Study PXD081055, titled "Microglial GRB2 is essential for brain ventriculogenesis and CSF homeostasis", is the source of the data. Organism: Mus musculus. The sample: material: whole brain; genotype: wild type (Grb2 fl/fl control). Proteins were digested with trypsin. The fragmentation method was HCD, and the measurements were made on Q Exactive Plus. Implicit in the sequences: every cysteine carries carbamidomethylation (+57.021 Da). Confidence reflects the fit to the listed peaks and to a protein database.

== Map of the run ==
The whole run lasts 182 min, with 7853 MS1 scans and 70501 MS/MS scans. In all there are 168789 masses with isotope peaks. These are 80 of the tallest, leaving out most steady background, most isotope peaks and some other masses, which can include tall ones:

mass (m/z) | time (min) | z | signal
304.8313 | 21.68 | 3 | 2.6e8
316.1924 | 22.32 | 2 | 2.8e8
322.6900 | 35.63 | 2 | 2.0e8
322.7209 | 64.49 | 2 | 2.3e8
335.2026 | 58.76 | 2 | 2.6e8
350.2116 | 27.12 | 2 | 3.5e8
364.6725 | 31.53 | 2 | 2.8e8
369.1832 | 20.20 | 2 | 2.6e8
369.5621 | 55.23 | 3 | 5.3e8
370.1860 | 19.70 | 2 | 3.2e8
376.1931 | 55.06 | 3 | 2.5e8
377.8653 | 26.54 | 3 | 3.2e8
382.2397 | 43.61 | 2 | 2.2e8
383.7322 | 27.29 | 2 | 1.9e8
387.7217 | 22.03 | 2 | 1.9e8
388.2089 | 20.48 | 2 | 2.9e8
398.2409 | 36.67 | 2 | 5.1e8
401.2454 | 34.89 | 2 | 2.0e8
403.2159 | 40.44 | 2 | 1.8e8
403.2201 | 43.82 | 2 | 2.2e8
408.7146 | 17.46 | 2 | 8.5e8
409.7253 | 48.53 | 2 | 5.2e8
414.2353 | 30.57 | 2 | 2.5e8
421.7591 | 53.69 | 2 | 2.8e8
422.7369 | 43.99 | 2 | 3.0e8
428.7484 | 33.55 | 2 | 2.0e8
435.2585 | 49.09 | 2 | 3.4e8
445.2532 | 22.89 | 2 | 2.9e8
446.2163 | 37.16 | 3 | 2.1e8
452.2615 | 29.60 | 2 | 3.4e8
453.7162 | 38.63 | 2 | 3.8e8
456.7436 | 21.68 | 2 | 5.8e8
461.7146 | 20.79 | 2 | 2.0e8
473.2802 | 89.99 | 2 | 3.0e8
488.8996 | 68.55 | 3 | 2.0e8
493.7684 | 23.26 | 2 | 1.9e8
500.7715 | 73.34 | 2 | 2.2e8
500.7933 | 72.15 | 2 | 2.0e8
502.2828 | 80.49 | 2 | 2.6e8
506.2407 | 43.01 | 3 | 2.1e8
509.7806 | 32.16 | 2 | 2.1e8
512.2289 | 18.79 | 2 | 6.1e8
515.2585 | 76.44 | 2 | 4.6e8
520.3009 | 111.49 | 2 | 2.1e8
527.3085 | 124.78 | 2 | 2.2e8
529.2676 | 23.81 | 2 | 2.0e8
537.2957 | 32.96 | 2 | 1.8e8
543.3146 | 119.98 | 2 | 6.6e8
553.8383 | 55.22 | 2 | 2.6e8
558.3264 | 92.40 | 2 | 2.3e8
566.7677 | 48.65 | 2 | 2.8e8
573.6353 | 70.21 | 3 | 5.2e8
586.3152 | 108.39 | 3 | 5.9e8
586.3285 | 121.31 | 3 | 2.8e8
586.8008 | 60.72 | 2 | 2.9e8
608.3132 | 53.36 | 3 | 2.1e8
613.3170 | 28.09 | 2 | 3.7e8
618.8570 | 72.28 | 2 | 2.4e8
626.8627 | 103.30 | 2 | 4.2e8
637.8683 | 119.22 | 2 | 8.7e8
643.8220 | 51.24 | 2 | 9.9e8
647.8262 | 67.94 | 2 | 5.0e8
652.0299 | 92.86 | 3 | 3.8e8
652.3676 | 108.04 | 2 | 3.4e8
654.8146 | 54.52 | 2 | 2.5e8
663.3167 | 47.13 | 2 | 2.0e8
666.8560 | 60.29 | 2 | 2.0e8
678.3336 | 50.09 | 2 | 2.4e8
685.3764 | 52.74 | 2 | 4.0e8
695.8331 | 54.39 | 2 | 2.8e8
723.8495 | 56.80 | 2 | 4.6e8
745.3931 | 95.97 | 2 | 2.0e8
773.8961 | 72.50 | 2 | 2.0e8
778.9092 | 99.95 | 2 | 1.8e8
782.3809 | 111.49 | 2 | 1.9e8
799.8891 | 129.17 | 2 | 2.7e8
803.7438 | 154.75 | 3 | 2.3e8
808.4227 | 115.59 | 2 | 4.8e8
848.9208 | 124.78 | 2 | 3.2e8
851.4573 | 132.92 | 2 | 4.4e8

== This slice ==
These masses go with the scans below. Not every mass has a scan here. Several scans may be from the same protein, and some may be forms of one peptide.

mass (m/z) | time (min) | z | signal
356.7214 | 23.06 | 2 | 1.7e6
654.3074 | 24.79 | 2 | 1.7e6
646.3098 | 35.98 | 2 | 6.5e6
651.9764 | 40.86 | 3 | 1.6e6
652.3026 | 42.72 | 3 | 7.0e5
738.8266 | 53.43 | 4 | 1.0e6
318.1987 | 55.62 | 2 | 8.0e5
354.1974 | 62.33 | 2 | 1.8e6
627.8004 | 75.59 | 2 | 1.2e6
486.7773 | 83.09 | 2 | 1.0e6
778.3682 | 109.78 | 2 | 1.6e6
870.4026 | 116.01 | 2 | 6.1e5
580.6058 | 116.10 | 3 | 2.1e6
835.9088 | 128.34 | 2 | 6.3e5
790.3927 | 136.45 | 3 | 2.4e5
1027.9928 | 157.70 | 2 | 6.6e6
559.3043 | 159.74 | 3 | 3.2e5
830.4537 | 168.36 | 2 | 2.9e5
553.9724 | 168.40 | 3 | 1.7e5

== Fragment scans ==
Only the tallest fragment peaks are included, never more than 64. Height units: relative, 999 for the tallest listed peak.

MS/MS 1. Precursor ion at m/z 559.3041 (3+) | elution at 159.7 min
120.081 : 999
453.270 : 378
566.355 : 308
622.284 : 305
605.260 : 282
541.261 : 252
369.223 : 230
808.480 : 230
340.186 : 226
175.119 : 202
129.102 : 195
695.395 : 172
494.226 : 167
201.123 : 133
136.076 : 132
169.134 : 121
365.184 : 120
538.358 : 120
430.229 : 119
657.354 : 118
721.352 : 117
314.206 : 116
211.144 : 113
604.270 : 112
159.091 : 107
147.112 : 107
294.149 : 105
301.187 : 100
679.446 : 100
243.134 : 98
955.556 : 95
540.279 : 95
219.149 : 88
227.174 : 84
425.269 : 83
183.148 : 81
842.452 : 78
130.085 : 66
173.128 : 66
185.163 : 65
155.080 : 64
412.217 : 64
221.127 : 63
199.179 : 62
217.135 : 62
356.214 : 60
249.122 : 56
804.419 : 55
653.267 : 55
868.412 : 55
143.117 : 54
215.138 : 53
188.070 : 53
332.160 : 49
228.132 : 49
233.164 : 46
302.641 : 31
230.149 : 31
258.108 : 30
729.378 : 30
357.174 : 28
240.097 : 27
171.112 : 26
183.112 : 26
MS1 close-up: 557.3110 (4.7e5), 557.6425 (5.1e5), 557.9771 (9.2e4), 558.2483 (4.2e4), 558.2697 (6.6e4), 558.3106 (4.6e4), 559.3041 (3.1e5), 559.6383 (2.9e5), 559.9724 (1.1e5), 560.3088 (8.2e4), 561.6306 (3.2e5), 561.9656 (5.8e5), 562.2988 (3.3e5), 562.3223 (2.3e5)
Peak identities: 147.11 -> y1+ | 294.15 -> y2+ | 365.18 -> y3+ | 494.23 -> y4+ | 622.28 -> y5+ | 721.35 -> y6+ | 211.14 -> b2+ | 453.27 -> b4+ | 566.36 -> b5+ | 808.48 -> b7+ | 955.56 -> b8+ | 129.10 -> y1-H2O+ | 130.09 -> y1-NH3+ | 230.15 -> y2-CH4SO+ | 301.19 -> y3-CH4SO+ | 430.23 -> y4-CH4SO+ | 604.27 -> y5-H2O+ | 605.26 -> y5-NH3+ | 302.64 -> y5-H2O++ | 657.35 -> y6-CH4SO+ | 804.42 -> y7-CH4SO+ | 183.15 -> a2+ | 538.36 -> a5+ | 199.18 -> internal IL-CO | 215.14 -> internal LE-CO | 227.17 -> internal IL | 228.13 -> internal VQ | 240.10 -> internal QE-H2O | 243.13 -> internal LE | 258.11 -> internal QE | 340.19 -> internal PLE | 357.17 -> internal VQE | 695.40 -> internal PLEILE | 120.08 -> Imm-F
Sequence: LPLEILEFVQEAM[Oxidation]K
Est. probability: 98%
Other candidates: none close
Source protein: 1-phosphatidylinositol 4,5-bisphosphate phosphodiesterase beta-1 (Plcb1, Q9Z1B3)

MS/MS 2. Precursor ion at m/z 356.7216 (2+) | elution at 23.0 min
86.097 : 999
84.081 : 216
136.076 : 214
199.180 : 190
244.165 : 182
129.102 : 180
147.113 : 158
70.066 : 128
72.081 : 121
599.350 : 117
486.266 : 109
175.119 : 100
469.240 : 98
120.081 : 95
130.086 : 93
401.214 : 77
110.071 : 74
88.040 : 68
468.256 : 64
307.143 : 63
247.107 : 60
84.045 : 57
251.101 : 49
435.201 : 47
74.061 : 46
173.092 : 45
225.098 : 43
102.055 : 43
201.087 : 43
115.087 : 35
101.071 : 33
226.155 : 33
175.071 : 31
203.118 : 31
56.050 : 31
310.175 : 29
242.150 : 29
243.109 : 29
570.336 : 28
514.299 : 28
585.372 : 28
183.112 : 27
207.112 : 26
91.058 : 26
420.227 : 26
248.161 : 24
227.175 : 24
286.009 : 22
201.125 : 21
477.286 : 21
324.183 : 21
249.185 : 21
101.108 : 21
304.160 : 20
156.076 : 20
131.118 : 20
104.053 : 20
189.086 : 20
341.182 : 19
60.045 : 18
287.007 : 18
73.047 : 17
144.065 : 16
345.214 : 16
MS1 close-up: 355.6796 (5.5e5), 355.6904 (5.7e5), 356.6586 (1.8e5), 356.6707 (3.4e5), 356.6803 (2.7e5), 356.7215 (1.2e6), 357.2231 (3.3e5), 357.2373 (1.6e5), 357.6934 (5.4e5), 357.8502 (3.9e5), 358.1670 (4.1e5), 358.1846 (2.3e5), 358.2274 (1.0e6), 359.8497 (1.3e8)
Peak identities: 147.11 -> y1+ | 244.17 -> y2+ | 345.21 -> y3+ | 226.16 -> b2+ | 129.10 -> y1-H2O+ | 130.09 -> y1-NH3+ | 101.11 -> a1+ | 70.07 -> Imm-P | 74.06 -> Imm-T | 84.08 -> Imm-K-NH3
Sequence: KPAATPK
Est. probability: 50%
Other candidates: something else 50%
Source protein: Histone H1.0 (H1-0, P10922), if the peptide is right

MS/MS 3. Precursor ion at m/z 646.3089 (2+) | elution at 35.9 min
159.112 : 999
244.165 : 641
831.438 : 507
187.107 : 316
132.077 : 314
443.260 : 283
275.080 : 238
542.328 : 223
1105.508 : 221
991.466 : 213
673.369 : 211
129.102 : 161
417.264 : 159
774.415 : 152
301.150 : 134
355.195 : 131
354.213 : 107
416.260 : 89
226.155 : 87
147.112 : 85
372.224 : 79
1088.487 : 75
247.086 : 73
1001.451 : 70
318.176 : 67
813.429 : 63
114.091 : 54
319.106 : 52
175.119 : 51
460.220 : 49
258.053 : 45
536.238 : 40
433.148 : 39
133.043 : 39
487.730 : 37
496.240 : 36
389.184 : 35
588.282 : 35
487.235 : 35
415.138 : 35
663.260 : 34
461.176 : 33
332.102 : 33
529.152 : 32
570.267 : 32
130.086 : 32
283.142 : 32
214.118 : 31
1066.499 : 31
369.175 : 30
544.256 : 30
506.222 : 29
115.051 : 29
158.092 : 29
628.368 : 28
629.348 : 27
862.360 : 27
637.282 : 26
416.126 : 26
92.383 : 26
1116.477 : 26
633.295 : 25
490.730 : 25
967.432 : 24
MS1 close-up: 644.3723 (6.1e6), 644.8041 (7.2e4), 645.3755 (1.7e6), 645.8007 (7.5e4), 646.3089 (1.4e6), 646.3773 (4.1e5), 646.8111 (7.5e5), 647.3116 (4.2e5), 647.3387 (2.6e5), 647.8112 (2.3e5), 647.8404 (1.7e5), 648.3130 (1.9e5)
Peak identities: 147.11 -> y1+ | 244.17 -> y2+ | 372.22 -> y3+ | 443.26 -> y4+ | 542.33 -> y5+ | 673.37 -> y6+ | 774.42 -> y7+ | 831.44 -> y8+ | 991.47 -> y9+ | 496.24 -> y9++ | 1105.51 -> y10+ | 187.11 -> b2+ | 301.15 -> b3+ | 461.18 -> b4+ | 129.10 -> y1-H2O+ | 130.09 -> y1-NH3+ | 226.16 -> y2-H2O+ | 354.21 -> y3-H2O+ | 355.20 -> y3-NH3+ | 813.43 -> y8-H2O+ | 487.24 -> y9-H2O++ | 1088.49 -> y10-NH3+ | 544.26 -> y10-H2O++ | 283.14 -> b3-H2O+ | 159.11 -> a2+ | 214.12 -> internal VN | 247.09 -> internal NC-CO | 275.08 -> internal NC | 319.11 -> internal CGT | 332.10 -> internal NCG | 389.18 -> internal GTMV | 433.15 -> internal NCGT | 133.04 -> Imm-C(cam)
Sequence: SVNCGTMVAQPK
Est. probability: 99%
Other candidates: none close
Source protein: Septin (Septin7, E9Q1G8)

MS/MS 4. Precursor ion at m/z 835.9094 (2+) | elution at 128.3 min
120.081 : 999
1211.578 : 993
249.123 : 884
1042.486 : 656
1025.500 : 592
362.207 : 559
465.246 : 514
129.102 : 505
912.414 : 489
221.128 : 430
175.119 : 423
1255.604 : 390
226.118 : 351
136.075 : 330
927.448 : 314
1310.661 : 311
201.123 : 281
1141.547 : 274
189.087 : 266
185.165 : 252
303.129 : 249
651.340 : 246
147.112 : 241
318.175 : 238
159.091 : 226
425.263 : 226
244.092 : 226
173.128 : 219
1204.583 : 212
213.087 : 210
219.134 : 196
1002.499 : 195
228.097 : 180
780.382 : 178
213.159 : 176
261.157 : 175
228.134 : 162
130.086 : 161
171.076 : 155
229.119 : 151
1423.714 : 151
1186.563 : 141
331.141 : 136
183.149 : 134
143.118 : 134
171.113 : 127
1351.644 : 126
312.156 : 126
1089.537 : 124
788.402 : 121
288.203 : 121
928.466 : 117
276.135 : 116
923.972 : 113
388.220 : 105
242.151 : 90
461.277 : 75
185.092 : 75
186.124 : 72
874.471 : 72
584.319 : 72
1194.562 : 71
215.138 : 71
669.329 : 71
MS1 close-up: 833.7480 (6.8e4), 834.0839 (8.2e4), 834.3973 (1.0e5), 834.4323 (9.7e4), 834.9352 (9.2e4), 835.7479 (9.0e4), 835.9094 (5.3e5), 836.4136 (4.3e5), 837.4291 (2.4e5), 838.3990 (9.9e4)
Peak identities: 147.11 -> y1+ | 261.16 -> y2+ | 318.18 -> y3+ | 465.25 -> y4+ | 651.34 -> y6+ | 780.38 -> y7+ | 927.45 -> y8+ | 1042.49 -> y9+ | 1141.55 -> y10+ | 1255.60 -> y11+ | 303.13 -> b4+ | 129.10 -> y1-H2O+ | 130.09 -> y1-NH3+ | 1351.64 -> y12-NH3+ | 228.10 -> b3-H2O+ | 242.15 -> internal AGL | 120.08 -> Imm-F
Sequence: SSAGLNVDFESVFGNK
Est. probability: 99%
Other candidates: none close
Source protein: Phosphatidylinositol-binding clathrin assembly protein (Picalm, Q7M6Y3)

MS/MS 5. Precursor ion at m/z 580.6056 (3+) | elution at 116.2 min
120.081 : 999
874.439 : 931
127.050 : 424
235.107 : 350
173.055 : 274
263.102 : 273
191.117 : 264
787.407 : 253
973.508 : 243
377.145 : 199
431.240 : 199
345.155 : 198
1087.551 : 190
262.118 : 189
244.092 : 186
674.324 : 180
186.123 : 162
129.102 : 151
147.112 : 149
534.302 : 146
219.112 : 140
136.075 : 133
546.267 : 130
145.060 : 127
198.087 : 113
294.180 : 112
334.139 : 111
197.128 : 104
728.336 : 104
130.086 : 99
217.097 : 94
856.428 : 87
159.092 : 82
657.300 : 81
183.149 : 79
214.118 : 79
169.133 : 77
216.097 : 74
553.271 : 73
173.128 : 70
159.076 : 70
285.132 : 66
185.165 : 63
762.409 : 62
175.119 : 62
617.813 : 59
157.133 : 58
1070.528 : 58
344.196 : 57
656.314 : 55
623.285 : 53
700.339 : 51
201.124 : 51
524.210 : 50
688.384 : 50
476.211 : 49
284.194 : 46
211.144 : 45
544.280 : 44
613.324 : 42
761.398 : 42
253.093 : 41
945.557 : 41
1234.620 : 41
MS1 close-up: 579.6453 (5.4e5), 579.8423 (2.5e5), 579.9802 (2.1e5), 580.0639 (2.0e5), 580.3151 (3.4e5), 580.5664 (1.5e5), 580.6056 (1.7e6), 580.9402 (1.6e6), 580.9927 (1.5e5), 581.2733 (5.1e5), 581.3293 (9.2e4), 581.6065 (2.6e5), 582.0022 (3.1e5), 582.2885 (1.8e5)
Peak identities: 147.11 -> y1+ | 294.18 -> y2+ | 431.24 -> y3+ | 546.27 -> y4+ | 674.32 -> y5+ | 787.41 -> y6+ | 874.44 -> y7+ | 973.51 -> y8+ | 1087.55 -> y9+ | 544.28 -> y9++ | 1234.62 -> y10+ | 617.81 -> y10++ | 173.06 -> b2+ | 244.09 -> b3+ | 129.10 -> y1-H2O+ | 130.09 -> y1-NH3+ | 656.31 -> y5-H2O+ | 657.30 -> y5-NH3+ | 856.43 -> y7-H2O+ | 1070.53 -> y9-NH3+ | 145.06 -> a2+ | 216.10 -> a3+ | 173.13 -> internal SL-CO | 186.12 -> internal NV-CO | 191.12 -> internal AF-CO | 201.12 -> internal SL | 214.12 -> internal NV | 219.11 -> internal AF | 235.11 -> internal FD-CO | 253.09 -> internal DH | 262.12 -> internal FN | 263.10 -> internal FD | 285.13 -> internal HF | 334.14 -> internal DAF | 377.15 -> internal DFN | 476.21 -> internal DFNV | 524.21 -> internal FDFN | 120.08 -> Imm-F
Sequence: GDAFDFNVSLQDHFK
Est. probability: 99%
Other candidates: none close
Source protein: Adaptin ear-binding coat-associated protein 1 (Necap1, Q9CR95)

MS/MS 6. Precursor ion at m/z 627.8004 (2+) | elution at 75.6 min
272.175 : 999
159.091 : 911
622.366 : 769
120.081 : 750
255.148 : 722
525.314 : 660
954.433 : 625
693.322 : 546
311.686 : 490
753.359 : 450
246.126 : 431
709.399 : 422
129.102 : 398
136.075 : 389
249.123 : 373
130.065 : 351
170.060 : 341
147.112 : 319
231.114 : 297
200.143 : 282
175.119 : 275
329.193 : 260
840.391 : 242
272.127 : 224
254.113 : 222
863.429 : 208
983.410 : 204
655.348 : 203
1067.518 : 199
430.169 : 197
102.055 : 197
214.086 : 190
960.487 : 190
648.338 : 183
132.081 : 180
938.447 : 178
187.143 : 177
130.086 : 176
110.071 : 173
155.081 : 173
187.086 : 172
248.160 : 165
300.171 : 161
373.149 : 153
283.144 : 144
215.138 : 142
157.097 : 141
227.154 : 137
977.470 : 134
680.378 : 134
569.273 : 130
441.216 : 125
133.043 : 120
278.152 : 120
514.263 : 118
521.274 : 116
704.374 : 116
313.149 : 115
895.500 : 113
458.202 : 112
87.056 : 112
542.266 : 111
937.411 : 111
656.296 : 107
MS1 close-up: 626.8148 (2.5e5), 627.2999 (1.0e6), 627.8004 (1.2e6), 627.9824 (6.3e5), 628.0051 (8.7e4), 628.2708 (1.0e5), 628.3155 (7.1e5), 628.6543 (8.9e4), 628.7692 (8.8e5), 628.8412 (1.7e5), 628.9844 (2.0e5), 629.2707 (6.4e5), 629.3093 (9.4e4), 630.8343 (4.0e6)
Peak identities: 147.11 -> y1+ | 278.15 -> y2+ | 441.22 -> y3+ | 542.27 -> y4+ | 753.36 -> y6+ | 840.39 -> y7+ | 954.43 -> y8+ | 1067.52 -> y9+ | 300.17 -> b2+ | 129.10 -> y1-H2O+ | 130.09 -> y1-NH3+ | 937.41 -> y8-NH3+ | 272.18 -> a2+ | 313.15 -> internal PNT | 87.06 -> Imm-N | 136.08 -> Imm-Y | 159.09 -> Imm-W
Sequence: WLNSPNTYMK as its M+1 isotope
Est. probability: 90%
Other candidates: none close
Source protein: Gamma-adducin (Add3, Q9QYB5)

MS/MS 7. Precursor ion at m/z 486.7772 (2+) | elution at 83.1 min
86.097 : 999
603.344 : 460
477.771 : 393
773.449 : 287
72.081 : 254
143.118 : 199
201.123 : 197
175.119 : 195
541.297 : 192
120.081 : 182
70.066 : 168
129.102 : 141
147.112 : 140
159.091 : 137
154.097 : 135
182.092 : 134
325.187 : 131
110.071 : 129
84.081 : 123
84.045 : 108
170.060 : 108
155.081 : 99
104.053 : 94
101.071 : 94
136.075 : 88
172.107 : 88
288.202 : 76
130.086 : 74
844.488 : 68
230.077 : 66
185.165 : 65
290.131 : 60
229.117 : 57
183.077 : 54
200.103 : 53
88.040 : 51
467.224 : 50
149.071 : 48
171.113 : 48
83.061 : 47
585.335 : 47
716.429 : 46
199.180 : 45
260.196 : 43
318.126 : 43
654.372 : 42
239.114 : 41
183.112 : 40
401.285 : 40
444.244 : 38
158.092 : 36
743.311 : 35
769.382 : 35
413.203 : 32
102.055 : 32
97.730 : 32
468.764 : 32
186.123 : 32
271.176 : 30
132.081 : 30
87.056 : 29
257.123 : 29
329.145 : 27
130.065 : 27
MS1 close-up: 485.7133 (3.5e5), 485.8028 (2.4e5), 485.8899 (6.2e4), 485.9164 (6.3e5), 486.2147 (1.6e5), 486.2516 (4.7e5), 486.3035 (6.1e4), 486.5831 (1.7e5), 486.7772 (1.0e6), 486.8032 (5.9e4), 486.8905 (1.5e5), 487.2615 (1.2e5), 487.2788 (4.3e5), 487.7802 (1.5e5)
Peak identities: 175.12 -> y1+ | 288.20 -> y2+ | 401.29 -> y3+ | 603.34 -> y5+ | 716.43 -> y6+ | 773.45 -> y7+ | 844.49 -> y8+ | 200.10 -> b2+ | 257.12 -> b3+ | 158.09 -> y1-NH3+ | 271.18 -> y2-NH3+ | 585.34 -> y5-H2O+ | 182.09 -> b2-H2O+ | 183.08 -> b2-NH3+ | 239.11 -> b3-H2O+ | 467.22 -> b5-H2O+ | 101.07 -> a1+ | 172.11 -> a2+ | 477.77 -> parent-H2O++ | 143.12 -> internal GI-CO | 171.11 -> internal GI | 183.11 -> internal SL-H2O | 201.12 -> internal SL | 229.12 -> internal ID | 84.05 -> Imm-Q-NH3 | 86.10 -> Imm-L/I | 88.04 -> Imm-D
Sequence: QAGIDSLLR
Est. probability: 99%
Other candidates: none close
Source protein: Trafficking protein particle complex subunit 4 (Trappc4, Q9ES56)

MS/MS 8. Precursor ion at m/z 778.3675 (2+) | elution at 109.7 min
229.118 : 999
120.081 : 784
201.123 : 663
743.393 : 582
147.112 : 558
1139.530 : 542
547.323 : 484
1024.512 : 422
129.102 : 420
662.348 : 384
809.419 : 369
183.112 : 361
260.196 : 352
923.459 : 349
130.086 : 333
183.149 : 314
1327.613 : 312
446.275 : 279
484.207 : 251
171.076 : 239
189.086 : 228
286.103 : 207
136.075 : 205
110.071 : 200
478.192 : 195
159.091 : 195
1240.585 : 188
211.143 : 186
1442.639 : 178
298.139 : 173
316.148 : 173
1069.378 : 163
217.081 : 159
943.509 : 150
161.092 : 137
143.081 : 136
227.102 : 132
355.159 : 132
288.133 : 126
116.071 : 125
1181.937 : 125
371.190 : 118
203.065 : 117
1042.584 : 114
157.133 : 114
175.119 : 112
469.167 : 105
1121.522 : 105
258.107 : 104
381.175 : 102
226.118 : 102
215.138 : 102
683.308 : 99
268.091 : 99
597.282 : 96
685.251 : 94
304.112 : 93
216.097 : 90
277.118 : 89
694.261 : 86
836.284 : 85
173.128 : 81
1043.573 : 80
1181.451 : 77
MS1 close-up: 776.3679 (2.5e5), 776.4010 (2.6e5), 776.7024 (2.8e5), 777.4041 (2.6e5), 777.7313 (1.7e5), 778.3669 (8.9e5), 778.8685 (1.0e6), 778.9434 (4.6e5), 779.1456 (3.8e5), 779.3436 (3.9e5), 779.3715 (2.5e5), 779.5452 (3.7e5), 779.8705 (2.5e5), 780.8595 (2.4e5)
Peak identities: 147.11 -> y1+ | 260.20 -> y2+ | 446.28 -> y3+ | 547.32 -> y4+ | 662.35 -> y5+ | 809.42 -> y6+ | 923.46 -> y7+ | 1024.51 -> y8+ | 1139.53 -> y9+ | 1240.59 -> y10+ | 1327.61 -> y11+ | 1442.64 -> y12+ | 229.12 -> b2+ | 316.15 -> b3+ | 129.10 -> y1-H2O+ | 130.09 -> y1-NH3+ | 1121.52 -> y9-H2O+ | 298.14 -> b3-H2O+ | 201.12 -> a2+ | 161.09 -> internal ST-CO | 171.08 -> internal ST-H2O | 189.09 -> internal ST | 203.07 -> internal DS | 216.10 -> internal TN | 217.08 -> internal TD | 286.10 -> internal DST-H2O | 288.13 -> internal TW | 304.11 -> internal DST | 478.19 -> internal DTNF | 120.08 -> Imm-F | 159.09 -> Imm-W
Sequence: LDSTDTNFDTWIK
Est. probability: 99%
Other candidates: none close
Source protein: Protein SGT1 homolog (Sugt1, Q9CX34)

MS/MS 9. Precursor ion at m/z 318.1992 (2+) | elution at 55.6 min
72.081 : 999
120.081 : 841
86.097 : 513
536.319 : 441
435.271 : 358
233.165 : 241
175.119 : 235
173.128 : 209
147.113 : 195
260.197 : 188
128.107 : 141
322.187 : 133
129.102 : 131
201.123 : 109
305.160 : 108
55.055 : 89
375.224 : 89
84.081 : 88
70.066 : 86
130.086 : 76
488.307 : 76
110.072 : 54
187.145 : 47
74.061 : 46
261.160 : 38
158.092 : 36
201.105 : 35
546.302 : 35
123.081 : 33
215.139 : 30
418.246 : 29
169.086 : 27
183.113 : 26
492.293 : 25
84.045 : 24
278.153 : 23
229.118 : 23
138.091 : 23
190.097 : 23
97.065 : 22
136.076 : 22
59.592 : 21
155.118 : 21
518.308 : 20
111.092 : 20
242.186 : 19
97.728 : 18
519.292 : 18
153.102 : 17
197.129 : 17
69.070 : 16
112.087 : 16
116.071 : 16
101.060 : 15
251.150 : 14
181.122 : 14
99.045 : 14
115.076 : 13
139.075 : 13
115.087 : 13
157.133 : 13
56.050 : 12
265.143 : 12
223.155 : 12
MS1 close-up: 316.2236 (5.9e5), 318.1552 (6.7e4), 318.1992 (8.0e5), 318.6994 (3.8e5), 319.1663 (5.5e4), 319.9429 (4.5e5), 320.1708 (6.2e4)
Peak identities: -
Sequence: none found

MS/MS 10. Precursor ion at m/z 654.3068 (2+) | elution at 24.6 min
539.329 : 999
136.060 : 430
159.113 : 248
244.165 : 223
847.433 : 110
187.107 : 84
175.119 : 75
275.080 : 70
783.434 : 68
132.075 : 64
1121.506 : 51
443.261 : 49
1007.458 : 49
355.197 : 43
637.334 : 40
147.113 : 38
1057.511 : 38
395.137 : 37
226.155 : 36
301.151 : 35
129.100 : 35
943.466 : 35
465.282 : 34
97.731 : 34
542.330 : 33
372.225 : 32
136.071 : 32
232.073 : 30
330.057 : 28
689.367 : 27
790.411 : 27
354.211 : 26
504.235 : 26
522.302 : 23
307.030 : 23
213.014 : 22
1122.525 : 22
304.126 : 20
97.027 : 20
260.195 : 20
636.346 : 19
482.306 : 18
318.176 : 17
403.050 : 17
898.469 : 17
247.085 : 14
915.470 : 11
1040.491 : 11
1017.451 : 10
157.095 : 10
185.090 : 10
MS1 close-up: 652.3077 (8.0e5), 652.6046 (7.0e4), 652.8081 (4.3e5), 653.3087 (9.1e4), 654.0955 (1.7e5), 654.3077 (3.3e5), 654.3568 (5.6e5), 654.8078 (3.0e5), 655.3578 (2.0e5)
Compared with scan 3, the neutral mass is about 16.00 Da heavier. Recurring here: that scan's b2+, b3+, y1+, y2+, y3+, y4+ and y5+. Shifted by that mass, divided by the ion's charge: that scan's y6+ to 689.37, y7+ to 790.41, y8+ to 847.43, y9+ to 1007.46, y9++ to 504.24.
Peak identities: 147.11 -> y1+ | 244.17 -> y2+ | 372.23 -> y3+ | 443.26 -> y4+ | 542.33 -> y5+ | 689.37 -> y6+ | 790.41 -> y7+ | 847.43 -> y8+ | 1007.46 -> y9+ | 504.24 -> y9++ | 1121.51 -> y10+ | 187.11 -> b2+ | 301.15 -> b3+ | 129.10 -> y1-H2O+ | 226.16 -> y2-H2O+ | 354.21 -> y3-H2O+ | 355.20 -> y3-NH3+ | 783.43 -> y8-CH4SO+ | 943.47 -> y9-CH4SO+ | 1057.51 -> y10-CH4SO+ | 159.11 -> a2+
Sequence: SVNCGTM[Oxidation]VAQPK
Est. probability: 99%
Other candidates: none close
Source protein: Septin (Septin7, E9Q1G8)

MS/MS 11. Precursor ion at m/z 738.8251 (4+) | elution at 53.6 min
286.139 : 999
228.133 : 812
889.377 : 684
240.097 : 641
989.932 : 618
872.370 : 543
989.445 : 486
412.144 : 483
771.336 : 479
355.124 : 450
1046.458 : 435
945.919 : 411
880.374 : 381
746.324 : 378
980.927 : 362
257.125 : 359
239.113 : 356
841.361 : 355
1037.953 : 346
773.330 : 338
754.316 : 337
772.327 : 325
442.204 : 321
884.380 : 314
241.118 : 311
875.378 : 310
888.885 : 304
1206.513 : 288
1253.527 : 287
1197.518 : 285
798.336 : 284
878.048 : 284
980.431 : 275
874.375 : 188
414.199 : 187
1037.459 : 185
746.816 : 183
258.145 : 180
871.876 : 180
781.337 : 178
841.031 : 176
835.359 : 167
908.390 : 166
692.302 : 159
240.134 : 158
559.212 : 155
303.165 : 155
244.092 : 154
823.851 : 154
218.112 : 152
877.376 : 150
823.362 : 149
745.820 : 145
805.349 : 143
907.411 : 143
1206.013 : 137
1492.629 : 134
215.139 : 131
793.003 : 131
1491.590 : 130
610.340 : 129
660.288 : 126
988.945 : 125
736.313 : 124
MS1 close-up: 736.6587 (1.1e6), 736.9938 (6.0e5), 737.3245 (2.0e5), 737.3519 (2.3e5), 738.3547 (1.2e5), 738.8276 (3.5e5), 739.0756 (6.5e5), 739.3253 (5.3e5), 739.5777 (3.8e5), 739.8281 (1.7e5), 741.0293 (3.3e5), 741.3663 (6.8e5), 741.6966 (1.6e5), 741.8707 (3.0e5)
Peak identities: 218.11 -> y2+ | 442.20 -> y4+ | 771.34 -> y8+ | 908.39 -> y9+ | 745.82 -> y14++ | 781.34 -> y15++ | 889.38 -> y17++ | 945.92 -> y18++ | 989.45 -> y19++ | 1046.46 -> y20++ | 1206.01 -> y23++ | 692.30 -> y26++++ | 286.14 -> b3+ | 414.20 -> b4+ | 754.32 -> y8-NH3+ | 772.33 -> y15-H2O++ | 880.37 -> y17-H2O++ | 980.43 -> y19-H2O++ | 980.93 -> y19-NH3++ | 1037.46 -> y20-H2O++ | 1037.95 -> y20-NH3++ | 258.15 -> a3+ | 228.13 -> internal VQ | 239.11 -> internal HT | 244.09 -> internal QD | 257.13 -> internal QQ | 1206.51 -> y23++ M+1
Sequence: DAVQQDGFNSLN[Deamidated]TAHTTENHGTGNHSAQ
Est. probability: 70%
Other candidates: DAVQQDGFN[Deamidated]SLNTAHTTENHGTGNHSAQ 10%; DAVQQDGFNSLNTAHTTEN[Deamidated]HGTGNHSAQ 5%; something else 15%
The doubt is over which residue is modified.
Source protein: Serine/threonine-protein phosphatase 2B catalytic subunit beta isoform (Ppp3cb, P48453)

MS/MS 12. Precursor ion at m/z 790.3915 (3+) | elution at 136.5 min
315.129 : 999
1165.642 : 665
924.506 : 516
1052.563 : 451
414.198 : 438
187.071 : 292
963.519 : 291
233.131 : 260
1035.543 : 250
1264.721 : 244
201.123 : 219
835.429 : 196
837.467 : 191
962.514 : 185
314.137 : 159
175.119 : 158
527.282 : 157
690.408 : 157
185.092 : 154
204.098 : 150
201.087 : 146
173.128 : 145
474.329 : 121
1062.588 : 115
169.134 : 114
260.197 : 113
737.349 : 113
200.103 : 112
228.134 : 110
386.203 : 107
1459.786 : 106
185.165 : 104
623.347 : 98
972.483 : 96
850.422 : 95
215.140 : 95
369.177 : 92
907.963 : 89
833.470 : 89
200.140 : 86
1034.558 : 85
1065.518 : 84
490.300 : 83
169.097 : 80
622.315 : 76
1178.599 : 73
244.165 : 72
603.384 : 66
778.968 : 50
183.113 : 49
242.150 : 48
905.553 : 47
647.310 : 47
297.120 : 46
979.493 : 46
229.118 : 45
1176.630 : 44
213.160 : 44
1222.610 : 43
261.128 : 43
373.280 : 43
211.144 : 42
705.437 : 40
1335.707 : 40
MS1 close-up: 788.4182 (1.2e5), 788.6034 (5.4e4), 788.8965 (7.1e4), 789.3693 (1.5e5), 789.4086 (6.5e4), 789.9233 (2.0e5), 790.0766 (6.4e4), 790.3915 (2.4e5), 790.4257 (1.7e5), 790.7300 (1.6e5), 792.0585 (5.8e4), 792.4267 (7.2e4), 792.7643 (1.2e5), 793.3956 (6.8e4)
Peak identities: 175.12 -> y1+ | 623.35 -> y5+ | 835.43 -> y7+ | 963.52 -> y8+ | 1062.59 -> y9+ | 1222.61 -> y10+ | 1335.71 -> y11+ | 185.09 -> b2+ | 314.14 -> b3+
Sequence: [Acetyl]-AAELEYESVLCVKPDVSVYR
Est. probability: 90%
Other candidates: none close
Source protein: Adaptin ear-binding coat-associated protein 1 (Necap1, Q9CR95)
Likely also present: DAQVLQSFSETLLK/2 at m/z 789.92, with 187.07 -> b2+ | 260.20 -> y2+ | 315.13 -> b3+ | 373.28 -> y3+ | 414.20 -> b4+ | 474.33 -> y4+ | 527.28 -> b5+ | 837.47 -> y7+ | 924.51 -> y8+ | 1052.56 -> y9+ | 1165.64 -> y10+

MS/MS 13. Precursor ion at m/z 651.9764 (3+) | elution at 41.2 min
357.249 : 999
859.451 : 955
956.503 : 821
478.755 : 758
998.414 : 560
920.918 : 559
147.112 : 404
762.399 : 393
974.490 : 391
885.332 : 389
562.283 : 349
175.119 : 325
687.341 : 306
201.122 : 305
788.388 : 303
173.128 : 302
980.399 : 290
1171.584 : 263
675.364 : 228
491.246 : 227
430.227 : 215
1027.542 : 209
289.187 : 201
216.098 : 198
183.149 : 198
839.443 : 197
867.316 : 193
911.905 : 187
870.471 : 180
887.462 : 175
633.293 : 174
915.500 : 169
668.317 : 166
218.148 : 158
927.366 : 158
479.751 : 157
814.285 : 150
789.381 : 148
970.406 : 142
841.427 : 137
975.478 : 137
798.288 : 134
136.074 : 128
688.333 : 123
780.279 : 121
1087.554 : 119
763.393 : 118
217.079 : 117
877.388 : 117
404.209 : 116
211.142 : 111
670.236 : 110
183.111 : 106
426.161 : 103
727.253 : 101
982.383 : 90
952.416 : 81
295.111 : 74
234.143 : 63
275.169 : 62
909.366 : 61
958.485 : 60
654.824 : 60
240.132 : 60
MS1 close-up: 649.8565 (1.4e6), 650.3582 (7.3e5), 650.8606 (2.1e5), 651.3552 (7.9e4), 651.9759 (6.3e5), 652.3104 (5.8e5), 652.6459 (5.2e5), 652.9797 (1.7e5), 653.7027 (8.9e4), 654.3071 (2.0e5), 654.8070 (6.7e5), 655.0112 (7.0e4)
Peak identities: 147.11 -> y1+ | 218.15 -> y2+ | 289.19 -> y3+ | 404.21 -> y4+ | 491.25 -> y5+ | 562.28 -> y6+ | 675.36 -> y7+ | 762.40 -> y8+ | 859.45 -> y9+ | 430.23 -> y9++ | 956.50 -> y10+ | 478.76 -> y10++ | 1027.54 -> y11+ | 1171.58 -> y13+ | 654.82 -> y14++ | 877.39 -> y18++ | 920.92 -> y19++ | 201.12 -> b2+ | 927.37 -> b9+ | 998.41 -> b10+ | 841.43 -> y9-H2O+ | 911.91 -> y19-H2O++ | 183.11 -> b2-H2O+ | 909.37 -> b9-H2O+ | 980.40 -> b10-H2O+ | 173.13 -> a2+ | 216.10 -> internal GSA | 217.08 -> internal SE
Sequence: ISEDSNHGSAPPSLASDAAK
Est. probability: 99%
Other candidates: none close
Source protein: 1-phosphatidylinositol 4,5-bisphosphate phosphodiesterase beta-1 (Plcb1, Q9Z1B3)

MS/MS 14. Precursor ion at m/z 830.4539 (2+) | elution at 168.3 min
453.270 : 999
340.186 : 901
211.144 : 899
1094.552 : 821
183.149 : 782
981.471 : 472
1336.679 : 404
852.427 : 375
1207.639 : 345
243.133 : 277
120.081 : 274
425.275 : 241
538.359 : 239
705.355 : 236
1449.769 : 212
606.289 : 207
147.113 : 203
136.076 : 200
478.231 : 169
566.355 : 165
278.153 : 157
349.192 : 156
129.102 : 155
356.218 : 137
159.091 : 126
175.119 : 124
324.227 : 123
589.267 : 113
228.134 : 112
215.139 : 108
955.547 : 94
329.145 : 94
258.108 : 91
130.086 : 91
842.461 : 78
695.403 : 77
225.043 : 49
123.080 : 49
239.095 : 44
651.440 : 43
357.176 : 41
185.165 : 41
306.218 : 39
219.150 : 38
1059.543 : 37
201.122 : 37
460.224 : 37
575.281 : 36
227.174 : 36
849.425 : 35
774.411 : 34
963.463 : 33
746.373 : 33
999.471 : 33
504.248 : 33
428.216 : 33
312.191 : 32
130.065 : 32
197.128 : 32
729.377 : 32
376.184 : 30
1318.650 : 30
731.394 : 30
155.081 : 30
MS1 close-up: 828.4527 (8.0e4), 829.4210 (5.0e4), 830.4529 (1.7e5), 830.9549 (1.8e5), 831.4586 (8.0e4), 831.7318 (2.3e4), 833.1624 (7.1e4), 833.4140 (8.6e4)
Compared with scan 1, the neutral mass is about 16.00 Da lighter. The peaks in common include scan 1's b2+, b4+, b5+, b8+ and y1+. Shifted by that mass: scan 1's y2+ to 278.15, y3+ to 349.19, y4+ to 478.23, y5+ to 606.29, y6+ to 705.36.
Peak identities: 147.11 -> y1+ | 278.15 -> y2+ | 349.19 -> y3+ | 478.23 -> y4+ | 606.29 -> y5+ | 705.36 -> y6+ | 852.43 -> y7+ | 981.47 -> y8+ | 1094.55 -> y9+ | 1207.64 -> y10+ | 1336.68 -> y11+ | 1449.77 -> y12+ | 211.14 -> b2+ | 324.23 -> b3+ | 453.27 -> b4+ | 566.36 -> b5+ | 955.55 -> b8+ | 129.10 -> y1-H2O+ | 130.09 -> y1-NH3+ | 460.22 -> y4-H2O+ | 589.27 -> y5-NH3+ | 963.46 -> y8-H2O+ | 306.22 -> b3-H2O+ | 183.15 -> a2+ | 425.28 -> a4+ | 538.36 -> a5+ | 215.14 -> internal LE-CO | 227.17 -> internal IL | 228.13 -> internal VQ | 243.13 -> internal LE | 258.11 -> internal QE | 329.15 -> internal QEA | 340.19 -> internal PLE | 356.22 -> internal LEI | 357.18 -> internal VQE | 376.18 -> internal EFV | 428.22 -> internal VQEA | 504.25 -> internal EFVQ | 120.08 -> Imm-F
Sequence: LPLEILEFVQEAMK
Est. probability: 99%
Other candidates: none close
Source protein: 1-phosphatidylinositol 4,5-bisphosphate phosphodiesterase beta-1 (Plcb1, Q9Z1B3)

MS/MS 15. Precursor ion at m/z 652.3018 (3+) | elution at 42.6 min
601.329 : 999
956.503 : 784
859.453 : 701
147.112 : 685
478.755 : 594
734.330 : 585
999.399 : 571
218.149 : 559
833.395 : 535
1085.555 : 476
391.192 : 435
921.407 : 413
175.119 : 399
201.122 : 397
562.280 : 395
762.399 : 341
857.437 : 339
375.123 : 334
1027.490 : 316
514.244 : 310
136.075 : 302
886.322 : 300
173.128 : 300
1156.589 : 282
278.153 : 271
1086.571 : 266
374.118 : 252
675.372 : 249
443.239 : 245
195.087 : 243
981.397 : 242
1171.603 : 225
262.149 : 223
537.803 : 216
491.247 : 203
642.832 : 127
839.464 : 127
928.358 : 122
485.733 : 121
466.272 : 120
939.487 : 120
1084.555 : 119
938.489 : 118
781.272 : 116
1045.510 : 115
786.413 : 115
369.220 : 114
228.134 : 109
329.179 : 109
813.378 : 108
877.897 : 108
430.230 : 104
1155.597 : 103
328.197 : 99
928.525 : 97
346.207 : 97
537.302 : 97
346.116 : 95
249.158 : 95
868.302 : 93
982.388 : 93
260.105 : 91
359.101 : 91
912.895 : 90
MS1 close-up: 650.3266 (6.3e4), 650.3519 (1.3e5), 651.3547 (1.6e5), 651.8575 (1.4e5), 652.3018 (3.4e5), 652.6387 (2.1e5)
Against scan 13, this peptide measures about 0.98 Da heavier. The peaks in common include that scan's y6+, y7+, y8+, y9+, y9++, y10+, y10++ and y13+. Shifted by that mass, divided by the ion's charge: scan 13's b9+ to 928.36, b10+ to 999.40, y18++ to 877.90, y19++ to 921.41.
Peak identities: 147.11 -> y1+ | 218.15 -> y2+ | 491.25 -> y5+ | 562.28 -> y6+ | 675.37 -> y7+ | 762.40 -> y8+ | 859.45 -> y9+ | 430.23 -> y9++ | 956.50 -> y10+ | 478.76 -> y10++ | 1171.60 -> y13+ | 813.38 -> y17++ | 877.90 -> y18++ | 921.41 -> y19++ | 201.12 -> b2+ | 928.36 -> b9+ | 999.40 -> b10+ | 329.18 -> y7-H2O++ | 938.49 -> y10-H2O+ | 939.49 -> y10-NH3+ | 912.90 -> y19-NH3++ | 981.40 -> b10-H2O+ | 982.39 -> b10-NH3+ | 173.13 -> a2+ | 195.09 -> internal HG
Sequence: ISEDSN[Deamidated]HGSAPPSLASDAAK
Est. probability: 90%
Other candidates: none close
Source protein: 1-phosphatidylinositol 4,5-bisphosphate phosphodiesterase beta-1 (Plcb1, Q9Z1B3)

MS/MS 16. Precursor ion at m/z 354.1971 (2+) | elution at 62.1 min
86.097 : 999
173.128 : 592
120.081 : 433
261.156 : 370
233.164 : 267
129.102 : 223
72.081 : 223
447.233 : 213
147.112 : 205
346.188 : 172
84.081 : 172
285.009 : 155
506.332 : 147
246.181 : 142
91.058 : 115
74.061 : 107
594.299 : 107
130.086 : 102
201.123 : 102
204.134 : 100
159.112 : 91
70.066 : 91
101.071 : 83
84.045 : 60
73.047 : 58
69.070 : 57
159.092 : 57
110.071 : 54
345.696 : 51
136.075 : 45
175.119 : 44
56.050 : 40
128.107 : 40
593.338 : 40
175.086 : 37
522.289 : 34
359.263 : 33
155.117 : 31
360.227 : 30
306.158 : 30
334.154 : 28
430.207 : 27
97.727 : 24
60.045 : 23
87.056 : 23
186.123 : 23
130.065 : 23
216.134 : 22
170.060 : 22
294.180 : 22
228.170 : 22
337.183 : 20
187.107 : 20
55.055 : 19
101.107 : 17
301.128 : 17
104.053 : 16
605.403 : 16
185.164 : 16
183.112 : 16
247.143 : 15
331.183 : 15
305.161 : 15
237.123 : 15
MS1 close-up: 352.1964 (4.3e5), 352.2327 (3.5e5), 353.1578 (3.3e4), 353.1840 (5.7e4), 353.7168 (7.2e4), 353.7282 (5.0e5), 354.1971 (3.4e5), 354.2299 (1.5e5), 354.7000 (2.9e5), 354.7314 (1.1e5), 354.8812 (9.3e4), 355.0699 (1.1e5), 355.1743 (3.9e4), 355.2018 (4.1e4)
Peak identities: -
Sequence: no peptide assigned

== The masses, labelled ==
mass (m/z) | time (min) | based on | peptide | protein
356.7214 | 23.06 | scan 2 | KPAATPK (uncertain) | H1-0, if the peptide is right
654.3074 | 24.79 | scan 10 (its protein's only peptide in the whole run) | SVNCGTM[Oxidation]VAQPK | Septin7 (rests on one peptide)
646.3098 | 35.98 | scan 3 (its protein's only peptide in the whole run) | SVNCGTMVAQPK | Septin7 (rests on one peptide)
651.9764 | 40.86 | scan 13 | ISEDSNHGSAPPSLASDAAK | Plcb1
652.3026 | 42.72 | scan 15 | ISEDSN[Deamidated]HGSAPPSLASDAAK | Plcb1
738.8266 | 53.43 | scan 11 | DAVQQDGFNSLN[Deamidated]TAHTTENHGTGNHSAQ (site uncertain) | Ppp3cb
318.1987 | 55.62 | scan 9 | unknown | -
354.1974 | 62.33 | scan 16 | unknown | -
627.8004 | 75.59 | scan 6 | WLNSPNTYMK as its M+1 isotope | Add3
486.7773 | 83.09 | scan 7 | QAGIDSLLR | Trappc4
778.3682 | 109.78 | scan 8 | LDSTDTNFDTWIK | Sugt1
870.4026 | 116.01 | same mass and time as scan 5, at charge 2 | GDAFDFNVSLQDHFK | Necap1
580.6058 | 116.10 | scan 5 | GDAFDFNVSLQDHFK | Necap1
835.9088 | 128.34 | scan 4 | SSAGLNVDFESVFGNK | Picalm
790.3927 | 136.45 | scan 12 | [Acetyl]-AAELEYESVLCVKPDVSVYR | Necap1
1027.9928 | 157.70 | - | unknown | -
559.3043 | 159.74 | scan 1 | LPLEILEFVQEAM[Oxidation]K | Plcb1
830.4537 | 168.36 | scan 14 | LPLEILEFVQEAMK | Plcb1
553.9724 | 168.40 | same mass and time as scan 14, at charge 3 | LPLEILEFVQEAMK | Plcb1

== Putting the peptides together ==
- Scans 1, 13, 14 and 15: 2 peptides of 1-phosphatidylinositol 4,5-bisphosphate phosphodiesterase beta-1 (Plcb1, Q9Z1B3). These scans cover residues 1157-1170 and 1173-1192 of its 1216 residues.
- Scans 5 and 12: 2 peptides of Adaptin ear-binding coat-associated protein 1 (Necap1, Q9CR95). These scans cover residues 2-21 and 114-128 of its 275 residues.